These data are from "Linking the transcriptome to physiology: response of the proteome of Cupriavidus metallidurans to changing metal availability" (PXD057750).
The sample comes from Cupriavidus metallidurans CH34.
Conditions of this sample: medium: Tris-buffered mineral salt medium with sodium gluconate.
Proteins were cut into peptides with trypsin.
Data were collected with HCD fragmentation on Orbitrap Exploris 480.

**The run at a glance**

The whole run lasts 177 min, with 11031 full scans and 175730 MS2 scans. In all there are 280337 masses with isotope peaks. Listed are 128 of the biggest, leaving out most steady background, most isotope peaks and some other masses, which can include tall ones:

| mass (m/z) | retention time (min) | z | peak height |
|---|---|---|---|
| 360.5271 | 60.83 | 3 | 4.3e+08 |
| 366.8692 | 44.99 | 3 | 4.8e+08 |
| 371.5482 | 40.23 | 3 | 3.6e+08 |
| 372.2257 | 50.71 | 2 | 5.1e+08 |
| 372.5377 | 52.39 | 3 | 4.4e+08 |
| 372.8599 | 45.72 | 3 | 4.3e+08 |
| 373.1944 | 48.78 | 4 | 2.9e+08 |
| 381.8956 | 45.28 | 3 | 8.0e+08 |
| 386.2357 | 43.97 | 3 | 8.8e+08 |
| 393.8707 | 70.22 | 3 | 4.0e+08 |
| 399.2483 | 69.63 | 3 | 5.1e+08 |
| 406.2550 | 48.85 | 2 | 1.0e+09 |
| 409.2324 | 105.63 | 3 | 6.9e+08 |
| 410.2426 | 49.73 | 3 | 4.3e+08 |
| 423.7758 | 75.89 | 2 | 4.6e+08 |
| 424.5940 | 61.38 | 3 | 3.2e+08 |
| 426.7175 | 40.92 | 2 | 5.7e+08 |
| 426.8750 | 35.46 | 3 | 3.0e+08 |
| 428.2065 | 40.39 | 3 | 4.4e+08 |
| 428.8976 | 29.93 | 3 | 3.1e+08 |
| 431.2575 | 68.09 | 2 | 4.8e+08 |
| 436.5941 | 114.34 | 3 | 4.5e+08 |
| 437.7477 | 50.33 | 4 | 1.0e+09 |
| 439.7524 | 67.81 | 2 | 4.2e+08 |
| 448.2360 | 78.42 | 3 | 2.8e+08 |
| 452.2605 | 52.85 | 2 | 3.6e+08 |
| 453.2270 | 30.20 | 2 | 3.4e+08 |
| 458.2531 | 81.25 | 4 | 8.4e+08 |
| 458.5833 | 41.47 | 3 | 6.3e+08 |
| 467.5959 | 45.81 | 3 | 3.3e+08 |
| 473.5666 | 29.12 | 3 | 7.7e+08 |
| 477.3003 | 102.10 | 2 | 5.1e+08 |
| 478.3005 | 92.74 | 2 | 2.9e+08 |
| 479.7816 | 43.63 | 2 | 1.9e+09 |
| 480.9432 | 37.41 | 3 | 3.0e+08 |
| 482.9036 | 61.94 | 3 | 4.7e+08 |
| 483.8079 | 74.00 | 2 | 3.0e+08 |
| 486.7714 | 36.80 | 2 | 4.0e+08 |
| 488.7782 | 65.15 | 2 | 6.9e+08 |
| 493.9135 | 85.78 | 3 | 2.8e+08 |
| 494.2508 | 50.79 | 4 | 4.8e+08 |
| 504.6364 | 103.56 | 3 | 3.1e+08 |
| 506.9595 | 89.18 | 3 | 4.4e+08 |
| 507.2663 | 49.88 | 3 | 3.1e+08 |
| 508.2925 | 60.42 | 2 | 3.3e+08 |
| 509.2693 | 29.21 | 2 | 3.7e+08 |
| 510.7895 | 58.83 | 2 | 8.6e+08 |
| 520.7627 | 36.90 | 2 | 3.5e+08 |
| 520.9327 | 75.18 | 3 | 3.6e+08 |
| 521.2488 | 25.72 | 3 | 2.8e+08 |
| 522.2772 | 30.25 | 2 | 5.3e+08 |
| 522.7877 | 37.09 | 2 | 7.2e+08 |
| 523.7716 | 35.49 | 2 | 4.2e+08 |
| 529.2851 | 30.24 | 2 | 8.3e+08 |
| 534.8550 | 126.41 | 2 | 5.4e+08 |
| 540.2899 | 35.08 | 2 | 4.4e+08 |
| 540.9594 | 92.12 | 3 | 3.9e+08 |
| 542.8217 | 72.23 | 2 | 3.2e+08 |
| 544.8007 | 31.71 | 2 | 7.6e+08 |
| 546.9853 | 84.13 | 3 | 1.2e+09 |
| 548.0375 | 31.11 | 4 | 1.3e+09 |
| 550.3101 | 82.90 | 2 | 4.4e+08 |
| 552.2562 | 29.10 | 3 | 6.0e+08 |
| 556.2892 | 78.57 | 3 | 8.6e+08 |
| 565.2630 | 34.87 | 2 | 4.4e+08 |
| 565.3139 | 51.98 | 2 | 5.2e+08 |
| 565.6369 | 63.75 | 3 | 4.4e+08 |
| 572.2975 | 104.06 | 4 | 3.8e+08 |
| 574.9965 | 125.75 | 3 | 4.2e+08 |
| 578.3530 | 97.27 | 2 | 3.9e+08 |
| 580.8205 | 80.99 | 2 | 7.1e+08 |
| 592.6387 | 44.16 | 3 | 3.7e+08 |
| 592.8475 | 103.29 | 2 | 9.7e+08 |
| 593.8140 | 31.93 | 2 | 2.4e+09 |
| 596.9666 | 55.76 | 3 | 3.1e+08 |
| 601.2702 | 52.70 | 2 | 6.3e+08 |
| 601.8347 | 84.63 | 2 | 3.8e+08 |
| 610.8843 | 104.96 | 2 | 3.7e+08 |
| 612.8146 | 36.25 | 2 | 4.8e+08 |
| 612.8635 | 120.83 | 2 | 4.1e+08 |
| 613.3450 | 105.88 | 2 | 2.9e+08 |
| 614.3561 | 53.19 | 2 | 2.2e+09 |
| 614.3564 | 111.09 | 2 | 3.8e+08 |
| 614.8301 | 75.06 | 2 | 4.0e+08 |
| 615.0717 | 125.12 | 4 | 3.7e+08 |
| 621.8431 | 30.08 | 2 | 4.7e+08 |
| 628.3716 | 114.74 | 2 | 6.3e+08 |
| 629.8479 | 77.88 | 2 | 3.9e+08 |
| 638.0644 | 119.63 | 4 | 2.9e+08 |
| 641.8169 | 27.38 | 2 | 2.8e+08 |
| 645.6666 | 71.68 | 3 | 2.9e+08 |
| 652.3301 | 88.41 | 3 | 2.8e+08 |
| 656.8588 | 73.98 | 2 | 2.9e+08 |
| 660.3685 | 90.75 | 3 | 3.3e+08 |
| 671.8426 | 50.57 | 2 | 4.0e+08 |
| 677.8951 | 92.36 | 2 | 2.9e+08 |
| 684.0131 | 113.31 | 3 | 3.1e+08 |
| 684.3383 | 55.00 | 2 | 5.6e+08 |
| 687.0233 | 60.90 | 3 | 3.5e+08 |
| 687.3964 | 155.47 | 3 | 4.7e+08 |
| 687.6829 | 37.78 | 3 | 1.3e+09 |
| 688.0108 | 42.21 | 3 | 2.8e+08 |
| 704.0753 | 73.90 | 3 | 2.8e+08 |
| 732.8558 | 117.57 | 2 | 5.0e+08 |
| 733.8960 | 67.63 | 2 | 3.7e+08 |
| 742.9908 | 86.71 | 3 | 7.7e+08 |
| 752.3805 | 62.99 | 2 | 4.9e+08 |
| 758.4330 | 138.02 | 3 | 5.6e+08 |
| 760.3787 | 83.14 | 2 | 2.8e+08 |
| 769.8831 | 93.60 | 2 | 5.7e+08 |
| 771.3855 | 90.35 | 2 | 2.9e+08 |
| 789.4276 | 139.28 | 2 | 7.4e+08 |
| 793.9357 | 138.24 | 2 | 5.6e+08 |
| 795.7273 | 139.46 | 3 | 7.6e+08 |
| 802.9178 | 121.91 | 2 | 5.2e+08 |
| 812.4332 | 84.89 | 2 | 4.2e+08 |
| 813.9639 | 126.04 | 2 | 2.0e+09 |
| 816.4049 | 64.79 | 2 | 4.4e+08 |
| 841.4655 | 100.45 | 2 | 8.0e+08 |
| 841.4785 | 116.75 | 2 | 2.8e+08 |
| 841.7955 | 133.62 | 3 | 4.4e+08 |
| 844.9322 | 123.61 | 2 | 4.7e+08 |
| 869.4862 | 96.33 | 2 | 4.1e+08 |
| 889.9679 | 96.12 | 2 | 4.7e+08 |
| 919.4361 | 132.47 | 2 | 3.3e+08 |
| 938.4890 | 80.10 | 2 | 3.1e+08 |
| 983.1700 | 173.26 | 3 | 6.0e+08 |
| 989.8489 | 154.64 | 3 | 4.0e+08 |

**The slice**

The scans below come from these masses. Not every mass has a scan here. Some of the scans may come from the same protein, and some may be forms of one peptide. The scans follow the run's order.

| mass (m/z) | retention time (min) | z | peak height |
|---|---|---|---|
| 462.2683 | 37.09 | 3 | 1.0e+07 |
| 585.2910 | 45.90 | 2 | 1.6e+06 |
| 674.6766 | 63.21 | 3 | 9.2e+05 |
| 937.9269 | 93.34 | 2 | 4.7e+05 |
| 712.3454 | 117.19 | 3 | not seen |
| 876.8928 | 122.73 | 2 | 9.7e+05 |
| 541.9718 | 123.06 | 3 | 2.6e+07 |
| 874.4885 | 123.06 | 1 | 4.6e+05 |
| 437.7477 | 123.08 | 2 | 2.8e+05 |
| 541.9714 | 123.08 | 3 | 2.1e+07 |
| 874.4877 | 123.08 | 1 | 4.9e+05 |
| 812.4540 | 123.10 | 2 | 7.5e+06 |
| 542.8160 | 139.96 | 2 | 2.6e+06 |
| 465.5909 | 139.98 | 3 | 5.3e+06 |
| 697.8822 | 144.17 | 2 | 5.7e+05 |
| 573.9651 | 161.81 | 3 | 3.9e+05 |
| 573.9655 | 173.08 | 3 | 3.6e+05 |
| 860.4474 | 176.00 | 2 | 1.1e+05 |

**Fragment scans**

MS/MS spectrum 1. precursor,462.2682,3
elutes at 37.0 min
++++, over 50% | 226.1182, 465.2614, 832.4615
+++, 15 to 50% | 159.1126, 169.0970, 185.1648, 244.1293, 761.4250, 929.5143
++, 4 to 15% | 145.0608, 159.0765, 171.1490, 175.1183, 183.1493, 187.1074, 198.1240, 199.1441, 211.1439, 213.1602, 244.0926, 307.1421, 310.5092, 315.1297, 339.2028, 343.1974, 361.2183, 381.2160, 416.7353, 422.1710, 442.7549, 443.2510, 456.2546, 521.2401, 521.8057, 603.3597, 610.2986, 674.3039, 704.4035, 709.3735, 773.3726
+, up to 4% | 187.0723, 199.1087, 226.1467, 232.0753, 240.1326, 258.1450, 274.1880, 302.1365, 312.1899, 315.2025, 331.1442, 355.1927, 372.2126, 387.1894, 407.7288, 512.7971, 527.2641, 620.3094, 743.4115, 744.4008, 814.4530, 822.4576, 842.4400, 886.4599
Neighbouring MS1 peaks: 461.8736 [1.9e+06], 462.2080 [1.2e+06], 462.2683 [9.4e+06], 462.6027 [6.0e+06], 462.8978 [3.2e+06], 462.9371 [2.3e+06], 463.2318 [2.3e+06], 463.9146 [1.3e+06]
Proposed peptides: {"GSVVLPAGTGK[+57.0215]SVR": "75%", "something unlisted": "25%"}
Source protein: Large ribosomal subunit protein uL1 (rplA, Q1LI17), if the peptide is right
Interpreted peaks:
  145.0608 b2
  159.0765 int. GT
  159.1126 int. SV-28
  169.0970 int. PA
  171.1490 int. VV-28
  175.1183 y1
  183.1493 int. LP-28
  185.1648 int. VL-28
  187.1074 int. SV
  199.1441 int. VV
  211.1439 int. LP
  213.1602 int. VL
  226.1182 b3-18
  244.1293 b3
  274.1880 y2
  315.2025 a4
  339.2028 int. LPAG
  343.1974 b4
  361.2183 y3
  372.2126 y7-18^2+
  381.2160 y7^2+
  407.7288 y8-18^2+
  416.7353 y8^2+
  456.2546 y9-18^2+
  465.2614 y9^2+
  512.7971 b11^2+
  521.8057 y10^2+
  603.3597 y5
  704.4035 y6
  743.4115 y7-18
  744.4008 y7-17
  761.4250 y7
  814.4530 y8-18
  832.4615 y8
  929.5143 y9

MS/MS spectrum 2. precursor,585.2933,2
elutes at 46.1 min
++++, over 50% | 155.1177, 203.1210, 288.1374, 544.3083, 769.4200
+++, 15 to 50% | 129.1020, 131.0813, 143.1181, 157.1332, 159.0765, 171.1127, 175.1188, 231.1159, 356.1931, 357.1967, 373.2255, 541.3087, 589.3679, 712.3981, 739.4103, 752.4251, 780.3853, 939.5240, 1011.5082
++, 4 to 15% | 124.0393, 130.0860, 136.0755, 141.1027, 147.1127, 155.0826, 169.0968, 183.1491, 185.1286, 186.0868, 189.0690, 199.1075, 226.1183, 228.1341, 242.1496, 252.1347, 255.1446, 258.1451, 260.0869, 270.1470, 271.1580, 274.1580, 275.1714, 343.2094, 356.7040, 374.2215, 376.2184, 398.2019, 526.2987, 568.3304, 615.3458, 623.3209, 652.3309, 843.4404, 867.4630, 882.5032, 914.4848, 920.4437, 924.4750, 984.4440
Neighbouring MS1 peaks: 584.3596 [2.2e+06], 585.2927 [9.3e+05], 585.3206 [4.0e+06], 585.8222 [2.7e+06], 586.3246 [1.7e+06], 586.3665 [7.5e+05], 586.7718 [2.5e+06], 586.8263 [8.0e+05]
Proposed peptides: {"SASGDYSIITR": "90%"}
Source protein: Lipoprotein (Secreted) (Rmet_3281, Q1LI73)
Interpreted peaks:
  131.0813 a2
  136.0755 imm Y
  159.0765 b2
  175.1188 y1
  589.3679 y5
  752.4251 y6
  867.4630 y7
  924.4750 y8
  1011.5082 y9
Probably co-isolated: VMGIGPAPATQK/2 at m/z 585.32, with y1 147.1127, b2 231.1159, y2 275.1714, b3 288.1374, y3 376.2184, y5 544.3083, y6 615.3458, y7 712.3981, y8 769.4200, y9 882.5032, y10 939.5240

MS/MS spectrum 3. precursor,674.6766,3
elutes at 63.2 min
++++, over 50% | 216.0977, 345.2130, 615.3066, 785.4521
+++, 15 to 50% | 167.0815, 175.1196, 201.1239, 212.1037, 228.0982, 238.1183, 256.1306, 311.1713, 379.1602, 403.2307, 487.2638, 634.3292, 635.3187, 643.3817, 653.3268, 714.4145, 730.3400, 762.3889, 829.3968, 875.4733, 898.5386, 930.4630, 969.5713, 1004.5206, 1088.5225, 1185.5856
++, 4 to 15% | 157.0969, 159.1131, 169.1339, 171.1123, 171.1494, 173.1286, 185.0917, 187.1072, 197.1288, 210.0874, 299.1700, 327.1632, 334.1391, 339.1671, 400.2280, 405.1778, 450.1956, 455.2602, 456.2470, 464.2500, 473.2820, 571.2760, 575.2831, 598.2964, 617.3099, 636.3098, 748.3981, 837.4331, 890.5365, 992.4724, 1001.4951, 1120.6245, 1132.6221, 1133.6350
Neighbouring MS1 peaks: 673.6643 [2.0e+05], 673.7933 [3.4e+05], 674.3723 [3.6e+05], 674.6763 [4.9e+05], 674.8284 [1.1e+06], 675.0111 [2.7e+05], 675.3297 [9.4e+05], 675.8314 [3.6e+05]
Proposed peptides: {"PVNPSASLAPSATVDPDGQAK": "99%"}
Source protein: DUF1289 domain-containing protein (Rmet_1581, Q1LN12)
Interpreted peaks:
  169.1339 a2
  197.1288 b2
  201.1239 y2-17
  238.1183 int. PSA-18
  256.1306 int. PSA
  311.1713 b3
  403.2307 y4
  456.2470 int. PSASL
  571.2760 int. PSATVD
  615.3066 y6
  635.3187 b7-18
  636.3098 b7-17
  653.3268 b7
  730.3400 y7
  748.3981 b8-18
  829.3968 y8
  837.4331 b9
  930.4630 y9
  1001.4951 y10
  1004.5206 b11-17
  1088.5225 y11
  1185.5856 y12

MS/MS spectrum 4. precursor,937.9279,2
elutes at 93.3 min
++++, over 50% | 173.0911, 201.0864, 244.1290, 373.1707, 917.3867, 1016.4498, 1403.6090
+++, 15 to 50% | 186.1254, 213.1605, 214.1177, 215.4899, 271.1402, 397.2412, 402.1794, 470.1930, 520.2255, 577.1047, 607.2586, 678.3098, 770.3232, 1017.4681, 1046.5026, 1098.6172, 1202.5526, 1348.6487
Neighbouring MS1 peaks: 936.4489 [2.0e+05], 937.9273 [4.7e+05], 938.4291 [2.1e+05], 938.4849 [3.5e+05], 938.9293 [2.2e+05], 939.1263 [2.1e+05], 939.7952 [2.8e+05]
Proposed peptides: {"TAAEVSNWVFYSDEEK": "99%"}
Source protein: DUF1289 domain-containing protein (Rmet_1581, Q1LN12)
Interpreted peaks:
  173.0911 b2
  201.0864 int. AE
  244.1290 b3
  373.1707 b4
  520.2255 y4
  607.2586 y5
  770.3232 y6
  917.3867 y7
  1016.4498 y8
  1202.5526 y9
  1403.6090 y11

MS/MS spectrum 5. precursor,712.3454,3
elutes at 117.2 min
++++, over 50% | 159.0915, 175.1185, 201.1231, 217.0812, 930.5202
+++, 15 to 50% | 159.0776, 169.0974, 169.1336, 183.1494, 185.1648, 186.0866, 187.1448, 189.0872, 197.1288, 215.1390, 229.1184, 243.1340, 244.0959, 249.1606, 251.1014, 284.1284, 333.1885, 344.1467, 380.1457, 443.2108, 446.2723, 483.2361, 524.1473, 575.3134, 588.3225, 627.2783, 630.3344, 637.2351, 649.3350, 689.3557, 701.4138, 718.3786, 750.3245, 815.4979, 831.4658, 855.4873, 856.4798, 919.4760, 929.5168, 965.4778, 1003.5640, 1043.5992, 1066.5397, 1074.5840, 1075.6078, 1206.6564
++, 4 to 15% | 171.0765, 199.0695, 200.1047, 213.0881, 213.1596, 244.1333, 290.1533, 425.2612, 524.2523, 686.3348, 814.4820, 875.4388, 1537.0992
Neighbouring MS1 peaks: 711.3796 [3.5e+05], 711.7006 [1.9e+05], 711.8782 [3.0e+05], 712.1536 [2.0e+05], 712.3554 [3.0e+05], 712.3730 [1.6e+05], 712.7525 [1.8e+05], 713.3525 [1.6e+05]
Proposed peptides: unknown

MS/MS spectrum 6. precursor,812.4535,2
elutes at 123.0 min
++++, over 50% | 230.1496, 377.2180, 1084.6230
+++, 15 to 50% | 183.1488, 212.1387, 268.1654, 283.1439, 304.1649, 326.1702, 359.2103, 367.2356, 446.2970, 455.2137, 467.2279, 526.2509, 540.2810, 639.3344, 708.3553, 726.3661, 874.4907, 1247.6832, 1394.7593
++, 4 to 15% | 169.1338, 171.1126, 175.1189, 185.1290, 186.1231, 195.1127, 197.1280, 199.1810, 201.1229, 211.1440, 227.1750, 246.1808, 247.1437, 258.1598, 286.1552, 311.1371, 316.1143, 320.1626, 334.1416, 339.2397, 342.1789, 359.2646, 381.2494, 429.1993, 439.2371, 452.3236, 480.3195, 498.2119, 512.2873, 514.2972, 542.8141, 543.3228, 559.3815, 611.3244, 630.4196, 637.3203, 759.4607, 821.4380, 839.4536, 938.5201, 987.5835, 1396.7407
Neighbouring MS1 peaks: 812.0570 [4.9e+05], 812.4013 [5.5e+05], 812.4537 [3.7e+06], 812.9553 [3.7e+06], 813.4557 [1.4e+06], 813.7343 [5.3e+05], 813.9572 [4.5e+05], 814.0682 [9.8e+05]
Proposed peptides: {"TKFYPIDEALSLVK": "99%"}
Source protein: Large ribosomal subunit protein uL1 (rplA, Q1LI17)
Interpreted peaks:
  183.1488 int. PI-28
  185.1290 int. AL
  201.1229 int. LS
  211.1440 int. PI
  212.1387 b2-18
  230.1496 b2
  246.1808 y2
  283.1439 int. FY-28
  311.1371 int. FY
  316.1143 int. DEA
  326.1702 int. PID
  359.2103 b3-18
  359.2646 y3
  377.2180 b3
  429.1993 int. IDEA
  439.2371 int. KFY
  446.2970 y4
  455.2137 int. PIDE
  512.2873 a4
  526.2509 int. PIDEA
  540.2810 b4
  542.8141 y10^2+
  559.3815 y5
  630.4196 y6
  639.3344 int. PIDEAL
  759.4607 y7
  874.4907 y8
  1084.6230 y10
  1247.6832 y11
  1394.7593 y12

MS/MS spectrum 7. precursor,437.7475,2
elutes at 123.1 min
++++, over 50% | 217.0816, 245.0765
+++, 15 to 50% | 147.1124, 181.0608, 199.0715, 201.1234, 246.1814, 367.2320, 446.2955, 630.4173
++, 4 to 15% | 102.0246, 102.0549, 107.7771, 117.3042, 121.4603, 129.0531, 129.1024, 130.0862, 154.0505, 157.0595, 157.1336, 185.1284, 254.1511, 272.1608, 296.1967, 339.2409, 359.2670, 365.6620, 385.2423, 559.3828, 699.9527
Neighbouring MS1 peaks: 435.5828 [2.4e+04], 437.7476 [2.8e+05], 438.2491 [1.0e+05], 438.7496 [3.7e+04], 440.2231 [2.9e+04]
Relative to scan 6, this peptide measures about 749.41 Da lighter. The two peak together, so the shorter may have broken off the longer in the ion source. Shared peaks include that scan's y2, y3, y4, y5 and y6.
Proposed peptides: {"DEALSLVK": "99%"}
Source protein: Large ribosomal subunit protein uL1 (rplA, Q1LI17)
Interpreted peaks:
  102.0549 imm E
  129.1024 y1-18
  130.0862 y1-17
  147.1124 y1
  157.1336 int. AL-28
  185.1284 int. AL
  201.1234 int. LS
  217.0816 a2
  245.0765 b2
  246.1814 y2
  254.1511 int. ALS-18
  272.1608 int. ALS
  359.2670 y3
  385.2423 int. ALSL
  446.2955 y4
  559.3828 y5
  630.4173 y6

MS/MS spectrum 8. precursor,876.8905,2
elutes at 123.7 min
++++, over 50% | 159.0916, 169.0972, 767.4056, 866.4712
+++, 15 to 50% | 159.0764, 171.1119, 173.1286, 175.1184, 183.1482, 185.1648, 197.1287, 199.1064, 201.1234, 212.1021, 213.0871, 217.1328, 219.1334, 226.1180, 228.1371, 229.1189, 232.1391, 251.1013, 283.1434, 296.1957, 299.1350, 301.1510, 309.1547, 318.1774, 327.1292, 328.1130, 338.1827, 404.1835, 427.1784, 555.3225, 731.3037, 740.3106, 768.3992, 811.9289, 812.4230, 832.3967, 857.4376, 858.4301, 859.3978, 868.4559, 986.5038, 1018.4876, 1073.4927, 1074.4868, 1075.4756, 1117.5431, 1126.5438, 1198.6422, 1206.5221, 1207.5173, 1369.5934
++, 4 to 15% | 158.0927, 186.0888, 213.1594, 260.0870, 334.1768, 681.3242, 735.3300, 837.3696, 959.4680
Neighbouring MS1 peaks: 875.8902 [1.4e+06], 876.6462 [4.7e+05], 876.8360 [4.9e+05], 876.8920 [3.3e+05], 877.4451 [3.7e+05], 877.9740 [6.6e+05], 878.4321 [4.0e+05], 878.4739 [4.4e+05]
Proposed peptides: none found

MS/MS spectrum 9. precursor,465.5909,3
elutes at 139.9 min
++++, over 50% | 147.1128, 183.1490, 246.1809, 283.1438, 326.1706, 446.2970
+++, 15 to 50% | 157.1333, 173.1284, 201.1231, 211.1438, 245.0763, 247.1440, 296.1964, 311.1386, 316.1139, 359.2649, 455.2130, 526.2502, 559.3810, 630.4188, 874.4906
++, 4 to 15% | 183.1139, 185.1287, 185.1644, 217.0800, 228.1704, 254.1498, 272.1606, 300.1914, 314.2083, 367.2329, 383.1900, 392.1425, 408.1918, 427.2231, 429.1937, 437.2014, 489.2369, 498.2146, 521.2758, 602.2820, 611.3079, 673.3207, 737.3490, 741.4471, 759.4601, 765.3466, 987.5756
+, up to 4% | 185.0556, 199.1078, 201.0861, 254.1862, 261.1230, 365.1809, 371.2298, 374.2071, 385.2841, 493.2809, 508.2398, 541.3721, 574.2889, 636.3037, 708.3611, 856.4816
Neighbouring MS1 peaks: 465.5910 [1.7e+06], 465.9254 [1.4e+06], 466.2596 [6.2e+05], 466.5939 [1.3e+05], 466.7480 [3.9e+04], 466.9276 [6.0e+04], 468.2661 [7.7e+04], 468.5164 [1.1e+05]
Relative to scan 6, this peptide measures about 229.14 Da lighter. Shared peaks include scan 6's y2, y3, y4, y5, y6, y7 and y8. Shifted by that mass: that scan's b4 to 311.1386 (b2 here).
Proposed peptides: {"FYPIDEALSLVK": "99%"}
Source protein: Large ribosomal subunit protein uL1 (rplA, Q1LI17)
Interpreted peaks:
  147.1128 y1
  157.1333 int. AL-28
  173.1284 int. LS-28
  183.1139 int. LS-18
  183.1490 int. PI-28
  185.1287 int. AL
  201.0861 int. EA
  201.1231 int. LS
  211.1438 int. PI
  217.0800 int. DE-28
  228.1704 y2-18
  245.0763 int. DE
  246.1809 y2
  254.1498 int. ALS-18
  261.1230 int. YP
  272.1606 int. ALS
  283.1438 a2
  296.1964 int. LSL-18
  300.1914 int. SLV
  311.1386 b2
  314.2083 int. LSL
  316.1139 int. DEA
  326.1706 int. PID
  359.2649 y3
  371.2298 y7-18^2+
  374.2071 int. YPI
  408.1918 b3
  446.2970 y4
  455.2130 int. PIDE
  489.2369 int. YPID
  493.2809 a4
  521.2758 b4
  526.2502 int. PIDEA
  541.3721 y5-18
  559.3810 y5
  630.4188 y6
  636.3037 b5
  737.3490 a6
  741.4471 y7-18
  759.4601 y7
  765.3466 b6
  856.4816 y8-18
  874.4906 y8
  987.5756 y9

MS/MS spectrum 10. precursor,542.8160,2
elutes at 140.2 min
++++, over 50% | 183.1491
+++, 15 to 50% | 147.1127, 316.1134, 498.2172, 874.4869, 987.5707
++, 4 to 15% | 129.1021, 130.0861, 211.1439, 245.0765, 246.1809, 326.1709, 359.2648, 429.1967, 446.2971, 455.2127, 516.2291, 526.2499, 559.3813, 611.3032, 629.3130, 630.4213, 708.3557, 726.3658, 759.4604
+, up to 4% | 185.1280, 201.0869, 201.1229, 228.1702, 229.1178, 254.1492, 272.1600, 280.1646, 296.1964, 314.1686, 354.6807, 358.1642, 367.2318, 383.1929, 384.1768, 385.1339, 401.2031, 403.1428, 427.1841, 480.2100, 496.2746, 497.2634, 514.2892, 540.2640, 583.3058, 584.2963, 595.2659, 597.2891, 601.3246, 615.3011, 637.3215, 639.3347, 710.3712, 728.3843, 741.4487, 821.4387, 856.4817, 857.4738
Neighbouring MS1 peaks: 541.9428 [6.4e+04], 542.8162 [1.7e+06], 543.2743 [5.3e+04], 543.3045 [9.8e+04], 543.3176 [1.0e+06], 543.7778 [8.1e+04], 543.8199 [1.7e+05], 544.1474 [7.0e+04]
Compared with scan 7, this peptide measures about 210.14 Da heavier. The peaks in common include that scan's y1, y2, y3, y4, y5 and y6. Shifted by that mass: scan 7's b2 to 455.2127 (b4 here).
Proposed peptides: {"PIDEALSLVK": "99%"}
Source protein: Large ribosomal subunit protein uL1 (rplA, Q1LI17)
Interpreted peaks:
  129.1021 y1-18
  130.0861 y1-17
  147.1127 y1
  183.1491 a2
  185.1280 int. AL
  201.0869 int. EA
  201.1229 int. LS
  211.1439 b2
  228.1702 y2-18
  229.1178 int. ID
  245.0765 int. DE
  246.1809 y2
  254.1492 int. ALS-18
  272.1600 int. ALS
  314.1686 int. EAL
  316.1134 int. DEA
  326.1709 b3
  359.2648 y3
  401.2031 int. EALS
  429.1967 int. IDEA
  446.2971 y4
  455.2127 b4
  526.2499 b5
  559.3813 y5
  630.4213 y6
  639.3347 b6
  708.3557 b7-18
  726.3658 b7
  741.4487 y7-18
  759.4604 y7
  821.4387 b8-18
  856.4817 y8-18
  874.4869 y8
  987.5707 y9

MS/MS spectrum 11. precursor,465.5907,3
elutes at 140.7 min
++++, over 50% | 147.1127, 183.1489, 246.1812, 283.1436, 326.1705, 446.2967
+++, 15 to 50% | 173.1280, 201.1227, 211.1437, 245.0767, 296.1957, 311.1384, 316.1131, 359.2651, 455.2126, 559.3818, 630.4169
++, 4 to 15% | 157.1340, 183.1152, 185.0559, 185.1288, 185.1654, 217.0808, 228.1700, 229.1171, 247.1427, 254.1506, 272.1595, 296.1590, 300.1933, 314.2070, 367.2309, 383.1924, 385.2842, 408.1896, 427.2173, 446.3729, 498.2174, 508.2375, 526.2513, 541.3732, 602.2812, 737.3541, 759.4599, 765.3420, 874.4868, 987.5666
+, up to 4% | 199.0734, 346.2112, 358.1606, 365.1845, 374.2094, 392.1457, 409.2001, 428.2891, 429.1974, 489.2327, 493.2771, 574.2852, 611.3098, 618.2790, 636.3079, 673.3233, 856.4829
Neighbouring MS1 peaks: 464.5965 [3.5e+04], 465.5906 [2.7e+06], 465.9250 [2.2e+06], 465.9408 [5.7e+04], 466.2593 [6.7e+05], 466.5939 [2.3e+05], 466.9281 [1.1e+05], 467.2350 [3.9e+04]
The same precursor as scan 9. Recurring here: that scan's y2, y3, y4, y5, y6, y7, y8 and y9.
Proposed peptides: {"FYPIDEALSLVK": "99%"}
Source protein: Large ribosomal subunit protein uL1 (rplA, Q1LI17)
Interpreted peaks:
  147.1127 y1
  157.1340 int. AL-28
  173.1280 int. LS-28
  183.1489 int. PI-28
  185.1288 int. AL
  201.1227 int. LS
  211.1437 int. PI
  217.0808 int. DE-28
  228.1700 y2-18
  229.1171 int. ID
  245.0767 int. DE
  246.1812 y2
  254.1506 int. ALS-18
  272.1595 int. ALS
  283.1436 a2
  296.1957 int. LSL-18
  300.1933 int. SLV
  311.1384 b2
  314.2070 int. LSL
  316.1131 int. DEA
  326.1705 int. PID
  358.1606 int. IDE
  359.2651 y3
  374.2094 int. YPI
  408.1896 b3
  428.2891 y4-18
  429.1974 int. IDEA
  446.2967 y4
  455.2126 int. PIDE
  489.2327 int. YPID
  526.2513 int. PIDEA
  541.3732 y5-18
  559.3818 y5
  630.4169 y6
  636.3079 b5
  737.3541 a6
  759.4599 y7
  765.3420 b6
  856.4829 y8-18
  874.4868 y8
  987.5666 y9

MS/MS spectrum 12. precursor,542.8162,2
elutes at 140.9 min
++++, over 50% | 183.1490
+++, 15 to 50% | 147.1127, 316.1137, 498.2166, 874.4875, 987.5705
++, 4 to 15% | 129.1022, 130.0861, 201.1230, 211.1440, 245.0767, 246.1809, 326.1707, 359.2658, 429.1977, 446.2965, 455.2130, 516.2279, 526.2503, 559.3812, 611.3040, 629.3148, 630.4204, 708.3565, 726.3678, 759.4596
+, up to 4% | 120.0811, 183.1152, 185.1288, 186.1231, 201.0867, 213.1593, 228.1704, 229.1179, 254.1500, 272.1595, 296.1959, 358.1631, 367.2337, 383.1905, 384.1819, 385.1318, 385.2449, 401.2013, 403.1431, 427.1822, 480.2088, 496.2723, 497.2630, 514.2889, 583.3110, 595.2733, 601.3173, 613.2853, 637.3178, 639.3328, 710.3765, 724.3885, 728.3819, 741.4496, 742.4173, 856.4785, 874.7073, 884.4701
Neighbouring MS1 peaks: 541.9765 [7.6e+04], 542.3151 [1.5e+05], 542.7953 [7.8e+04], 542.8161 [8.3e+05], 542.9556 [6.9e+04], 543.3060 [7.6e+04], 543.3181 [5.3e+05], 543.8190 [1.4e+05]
The same precursor as scan 10. Shared peaks include that scan's y2, y3, y4, y5, y6, y7, y8 and y9.
Proposed peptides: {"PIDEALSLVK": "99%"}
Source protein: Large ribosomal subunit protein uL1 (rplA, Q1LI17)
Interpreted peaks:
  129.1022 y1-18
  130.0861 y1-17
  147.1127 y1
  183.1490 a2
  185.1288 int. AL
  201.0867 int. EA
  201.1230 int. LS
  211.1440 b2
  213.1593 int. LV
  228.1704 y2-18
  229.1179 int. ID
  245.0767 int. DE
  246.1809 y2
  254.1500 int. ALS-18
  272.1595 int. ALS
  316.1137 int. DEA
  326.1707 b3
  358.1631 int. IDE
  359.2658 y3
  385.2449 int. ALSL
  401.2013 int. EALS
  429.1977 int. IDEA
  446.2965 y4
  455.2130 b4
  526.2503 b5
  559.3812 y5
  630.4204 y6
  639.3328 b6
  708.3565 b7-18
  726.3678 b7
  741.4496 y7-18
  759.4596 y7
  856.4785 y8-18
  874.4875 y8
  987.5705 y9

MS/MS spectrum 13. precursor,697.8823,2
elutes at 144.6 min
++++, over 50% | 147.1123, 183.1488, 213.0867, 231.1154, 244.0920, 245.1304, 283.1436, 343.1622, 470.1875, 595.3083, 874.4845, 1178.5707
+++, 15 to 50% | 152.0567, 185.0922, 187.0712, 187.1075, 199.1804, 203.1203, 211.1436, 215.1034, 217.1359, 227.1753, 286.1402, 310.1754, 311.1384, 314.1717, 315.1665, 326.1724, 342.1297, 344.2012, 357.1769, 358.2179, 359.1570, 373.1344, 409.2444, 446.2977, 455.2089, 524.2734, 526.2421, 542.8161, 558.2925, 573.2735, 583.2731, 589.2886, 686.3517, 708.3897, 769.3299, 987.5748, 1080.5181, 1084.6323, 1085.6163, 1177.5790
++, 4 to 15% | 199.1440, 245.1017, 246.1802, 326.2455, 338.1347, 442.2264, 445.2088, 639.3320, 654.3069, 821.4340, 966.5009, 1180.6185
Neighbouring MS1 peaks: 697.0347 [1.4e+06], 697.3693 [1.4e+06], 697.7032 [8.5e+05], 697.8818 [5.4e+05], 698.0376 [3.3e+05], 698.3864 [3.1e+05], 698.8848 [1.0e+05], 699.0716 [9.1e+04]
The same neutral mass as scan 11, in a different charge state, but 4 min later. Shared peaks include that scan's b2, y1, y2, y4, y8 and y9.
Proposed peptides: {"FYPIDEALSLVK": "99%"}
Source protein: Large ribosomal subunit protein uL1 (rplA, Q1LI17)
Interpreted peaks:
  147.1123 y1
  246.1802 y2
  283.1436 a2
  311.1384 b2
  446.2977 y4
  542.8161 y10^2+
  874.4845 y8
  987.5748 y9
  1084.6323 y10
Probably co-isolated: GADVVMILLPDEQIADVYK/3 at m/z 697.04, with b3 244.0920, y2 310.1754, b4 343.1622, y3 409.2444, b5 442.2264, y4 524.2734, b6 573.2735, y5 595.3083, b7 686.3517, y6 708.3897, y9 1080.5181, y10 1177.5790

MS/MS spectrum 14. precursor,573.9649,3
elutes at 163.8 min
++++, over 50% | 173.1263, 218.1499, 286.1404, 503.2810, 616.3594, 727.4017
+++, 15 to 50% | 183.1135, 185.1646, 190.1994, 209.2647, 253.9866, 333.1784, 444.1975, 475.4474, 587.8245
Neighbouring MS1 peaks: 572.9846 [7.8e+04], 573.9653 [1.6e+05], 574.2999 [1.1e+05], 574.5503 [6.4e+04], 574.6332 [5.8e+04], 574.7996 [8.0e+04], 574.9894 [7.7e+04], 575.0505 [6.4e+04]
Proposed peptides: {"FDESIDVAVQLGIDAK": "90%"}
Source protein: Large ribosomal subunit protein uL1 (rplA, Q1LI17)
Interpreted peaks:
  218.1499 y2
  286.1404 int. DVA
  333.1784 y3
  503.2810 y5
  616.3594 y6
  727.4017 y7-17

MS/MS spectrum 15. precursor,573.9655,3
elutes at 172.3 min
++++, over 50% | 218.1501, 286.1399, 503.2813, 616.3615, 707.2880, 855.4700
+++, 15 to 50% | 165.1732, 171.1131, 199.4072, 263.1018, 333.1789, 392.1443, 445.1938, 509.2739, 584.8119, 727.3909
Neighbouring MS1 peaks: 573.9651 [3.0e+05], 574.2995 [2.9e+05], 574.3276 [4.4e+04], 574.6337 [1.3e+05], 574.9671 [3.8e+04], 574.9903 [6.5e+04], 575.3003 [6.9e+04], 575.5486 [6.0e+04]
Same precursor as scan 14, but 9 min later. The peaks in common include scan 14's y2, y3, y5 and y6.
Proposed peptides: {"FDESIDVAVQLGIDAK": "90%"}
Source protein: Large ribosomal subunit protein uL1 (rplA, Q1LI17)
Interpreted peaks:
  171.1131 int. VA
  218.1501 y2
  263.1018 b2
  286.1399 int. DVA
  333.1789 y3
  392.1443 b3
  445.1938 int. DESI
  503.2813 y5
  616.3615 y6
  707.2880 b6
  727.3909 y7-17

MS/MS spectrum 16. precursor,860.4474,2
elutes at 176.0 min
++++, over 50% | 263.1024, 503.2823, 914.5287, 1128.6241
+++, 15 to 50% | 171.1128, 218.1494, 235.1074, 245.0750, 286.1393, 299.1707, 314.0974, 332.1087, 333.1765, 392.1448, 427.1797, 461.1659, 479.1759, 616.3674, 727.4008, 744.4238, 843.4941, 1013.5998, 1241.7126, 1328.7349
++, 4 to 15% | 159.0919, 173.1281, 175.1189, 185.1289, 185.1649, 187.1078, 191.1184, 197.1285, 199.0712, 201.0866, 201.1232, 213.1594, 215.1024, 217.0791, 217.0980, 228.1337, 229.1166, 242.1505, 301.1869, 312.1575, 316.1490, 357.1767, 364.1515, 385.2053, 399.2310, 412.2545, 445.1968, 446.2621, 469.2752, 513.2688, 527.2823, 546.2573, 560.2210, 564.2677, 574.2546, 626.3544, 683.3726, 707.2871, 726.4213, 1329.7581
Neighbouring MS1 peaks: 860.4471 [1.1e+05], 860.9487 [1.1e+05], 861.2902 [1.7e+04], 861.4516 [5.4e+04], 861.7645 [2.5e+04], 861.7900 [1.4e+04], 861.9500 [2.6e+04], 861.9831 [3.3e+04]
The same neutral mass as scan 15, in a different charge state, but 4 min later. Recurring here: that scan's b2, b3, b6, y2, y3, y5 and y6.
Proposed peptides: {"FDESIDVAVQLGIDAK": "99%"}
Source protein: Large ribosomal subunit protein uL1 (rplA, Q1LI17)
Interpreted peaks:
  171.1128 int. VA
  187.1078 int. DV-28
  201.1232 y2-17
  215.1024 int. DV
  218.1494 y2
  228.1337 int. VQ
  229.1166 int. ID
  235.1074 a2
  242.1505 int. QL
  245.0750 int. DE
  263.1024 b2
  286.1393 int. DVA
  299.1707 int. AVQ
  314.0974 int. DES-18
  316.1490 y3-17
  332.1087 int. DES
  333.1765 y3
  357.1767 int. GIDA
  364.1515 a3
  385.2053 int. DVAV
  392.1448 b3
  412.2545 int. AVQL
  446.2621 y4
  461.1659 b4-18
  479.1759 b4
  503.2823 y5
  574.2546 b5-18
  616.3674 y6
  707.2871 b6
  727.4008 y7-17
  744.4238 y7
  843.4941 y8
  914.5287 y9
  1013.5998 y10
  1128.6241 y11
  1241.7126 y12
  1328.7349 y13

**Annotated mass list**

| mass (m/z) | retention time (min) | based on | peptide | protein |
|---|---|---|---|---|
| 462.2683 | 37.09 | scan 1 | GSVVLPAGTGK[+57.0215]SVR (uncertain) | rplA, if the peptide is right |
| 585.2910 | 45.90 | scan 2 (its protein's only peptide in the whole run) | SASGDYSIITR | Lipoprotein (Secreted) (Q1LI73) (rests on one peptide) |
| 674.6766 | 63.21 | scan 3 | PVNPSASLAPSATVDPDGQAK | DUF1289 domain-containing protein (Q1LN12) |
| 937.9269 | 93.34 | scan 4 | TAAEVSNWVFYSDEEK | DUF1289 domain-containing protein (Q1LN12) |
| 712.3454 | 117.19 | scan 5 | no label | - |
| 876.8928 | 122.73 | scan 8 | no label | - |
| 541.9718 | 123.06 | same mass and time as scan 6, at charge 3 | TKFYPIDEALSLVK | rplA |
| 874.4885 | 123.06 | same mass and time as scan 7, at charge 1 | DEALSLVK | rplA |
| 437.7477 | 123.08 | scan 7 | DEALSLVK | rplA |
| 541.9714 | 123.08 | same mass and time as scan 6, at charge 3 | TKFYPIDEALSLVK | rplA |
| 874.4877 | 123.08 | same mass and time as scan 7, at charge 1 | DEALSLVK | rplA |
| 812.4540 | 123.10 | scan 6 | TKFYPIDEALSLVK | rplA |
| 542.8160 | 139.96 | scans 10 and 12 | PIDEALSLVK | rplA |
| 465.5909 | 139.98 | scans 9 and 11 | FYPIDEALSLVK | rplA |
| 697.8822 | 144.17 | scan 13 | FYPIDEALSLVK | rplA |
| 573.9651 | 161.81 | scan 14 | FDESIDVAVQLGIDAK | rplA |
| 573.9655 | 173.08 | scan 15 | FDESIDVAVQLGIDAK | rplA |
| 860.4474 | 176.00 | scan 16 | FDESIDVAVQLGIDAK | rplA |

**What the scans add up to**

- Scans 3 and 4: 2 peptides of DUF1289 domain-containing protein (Rmet_1581, Q1LN12). These scans cover residues 2-22 and 49-64 of its 83 residues.
- Scans 6, 7, 9, 10, 11, 12, 13, 14, 15 and 16: 5 peptides of Large ribosomal subunit protein uL1 (rplA, Q1LI17). These scans cover residues 18-31 and 38-53 of its 231 residues. Scan 1 may belong here too.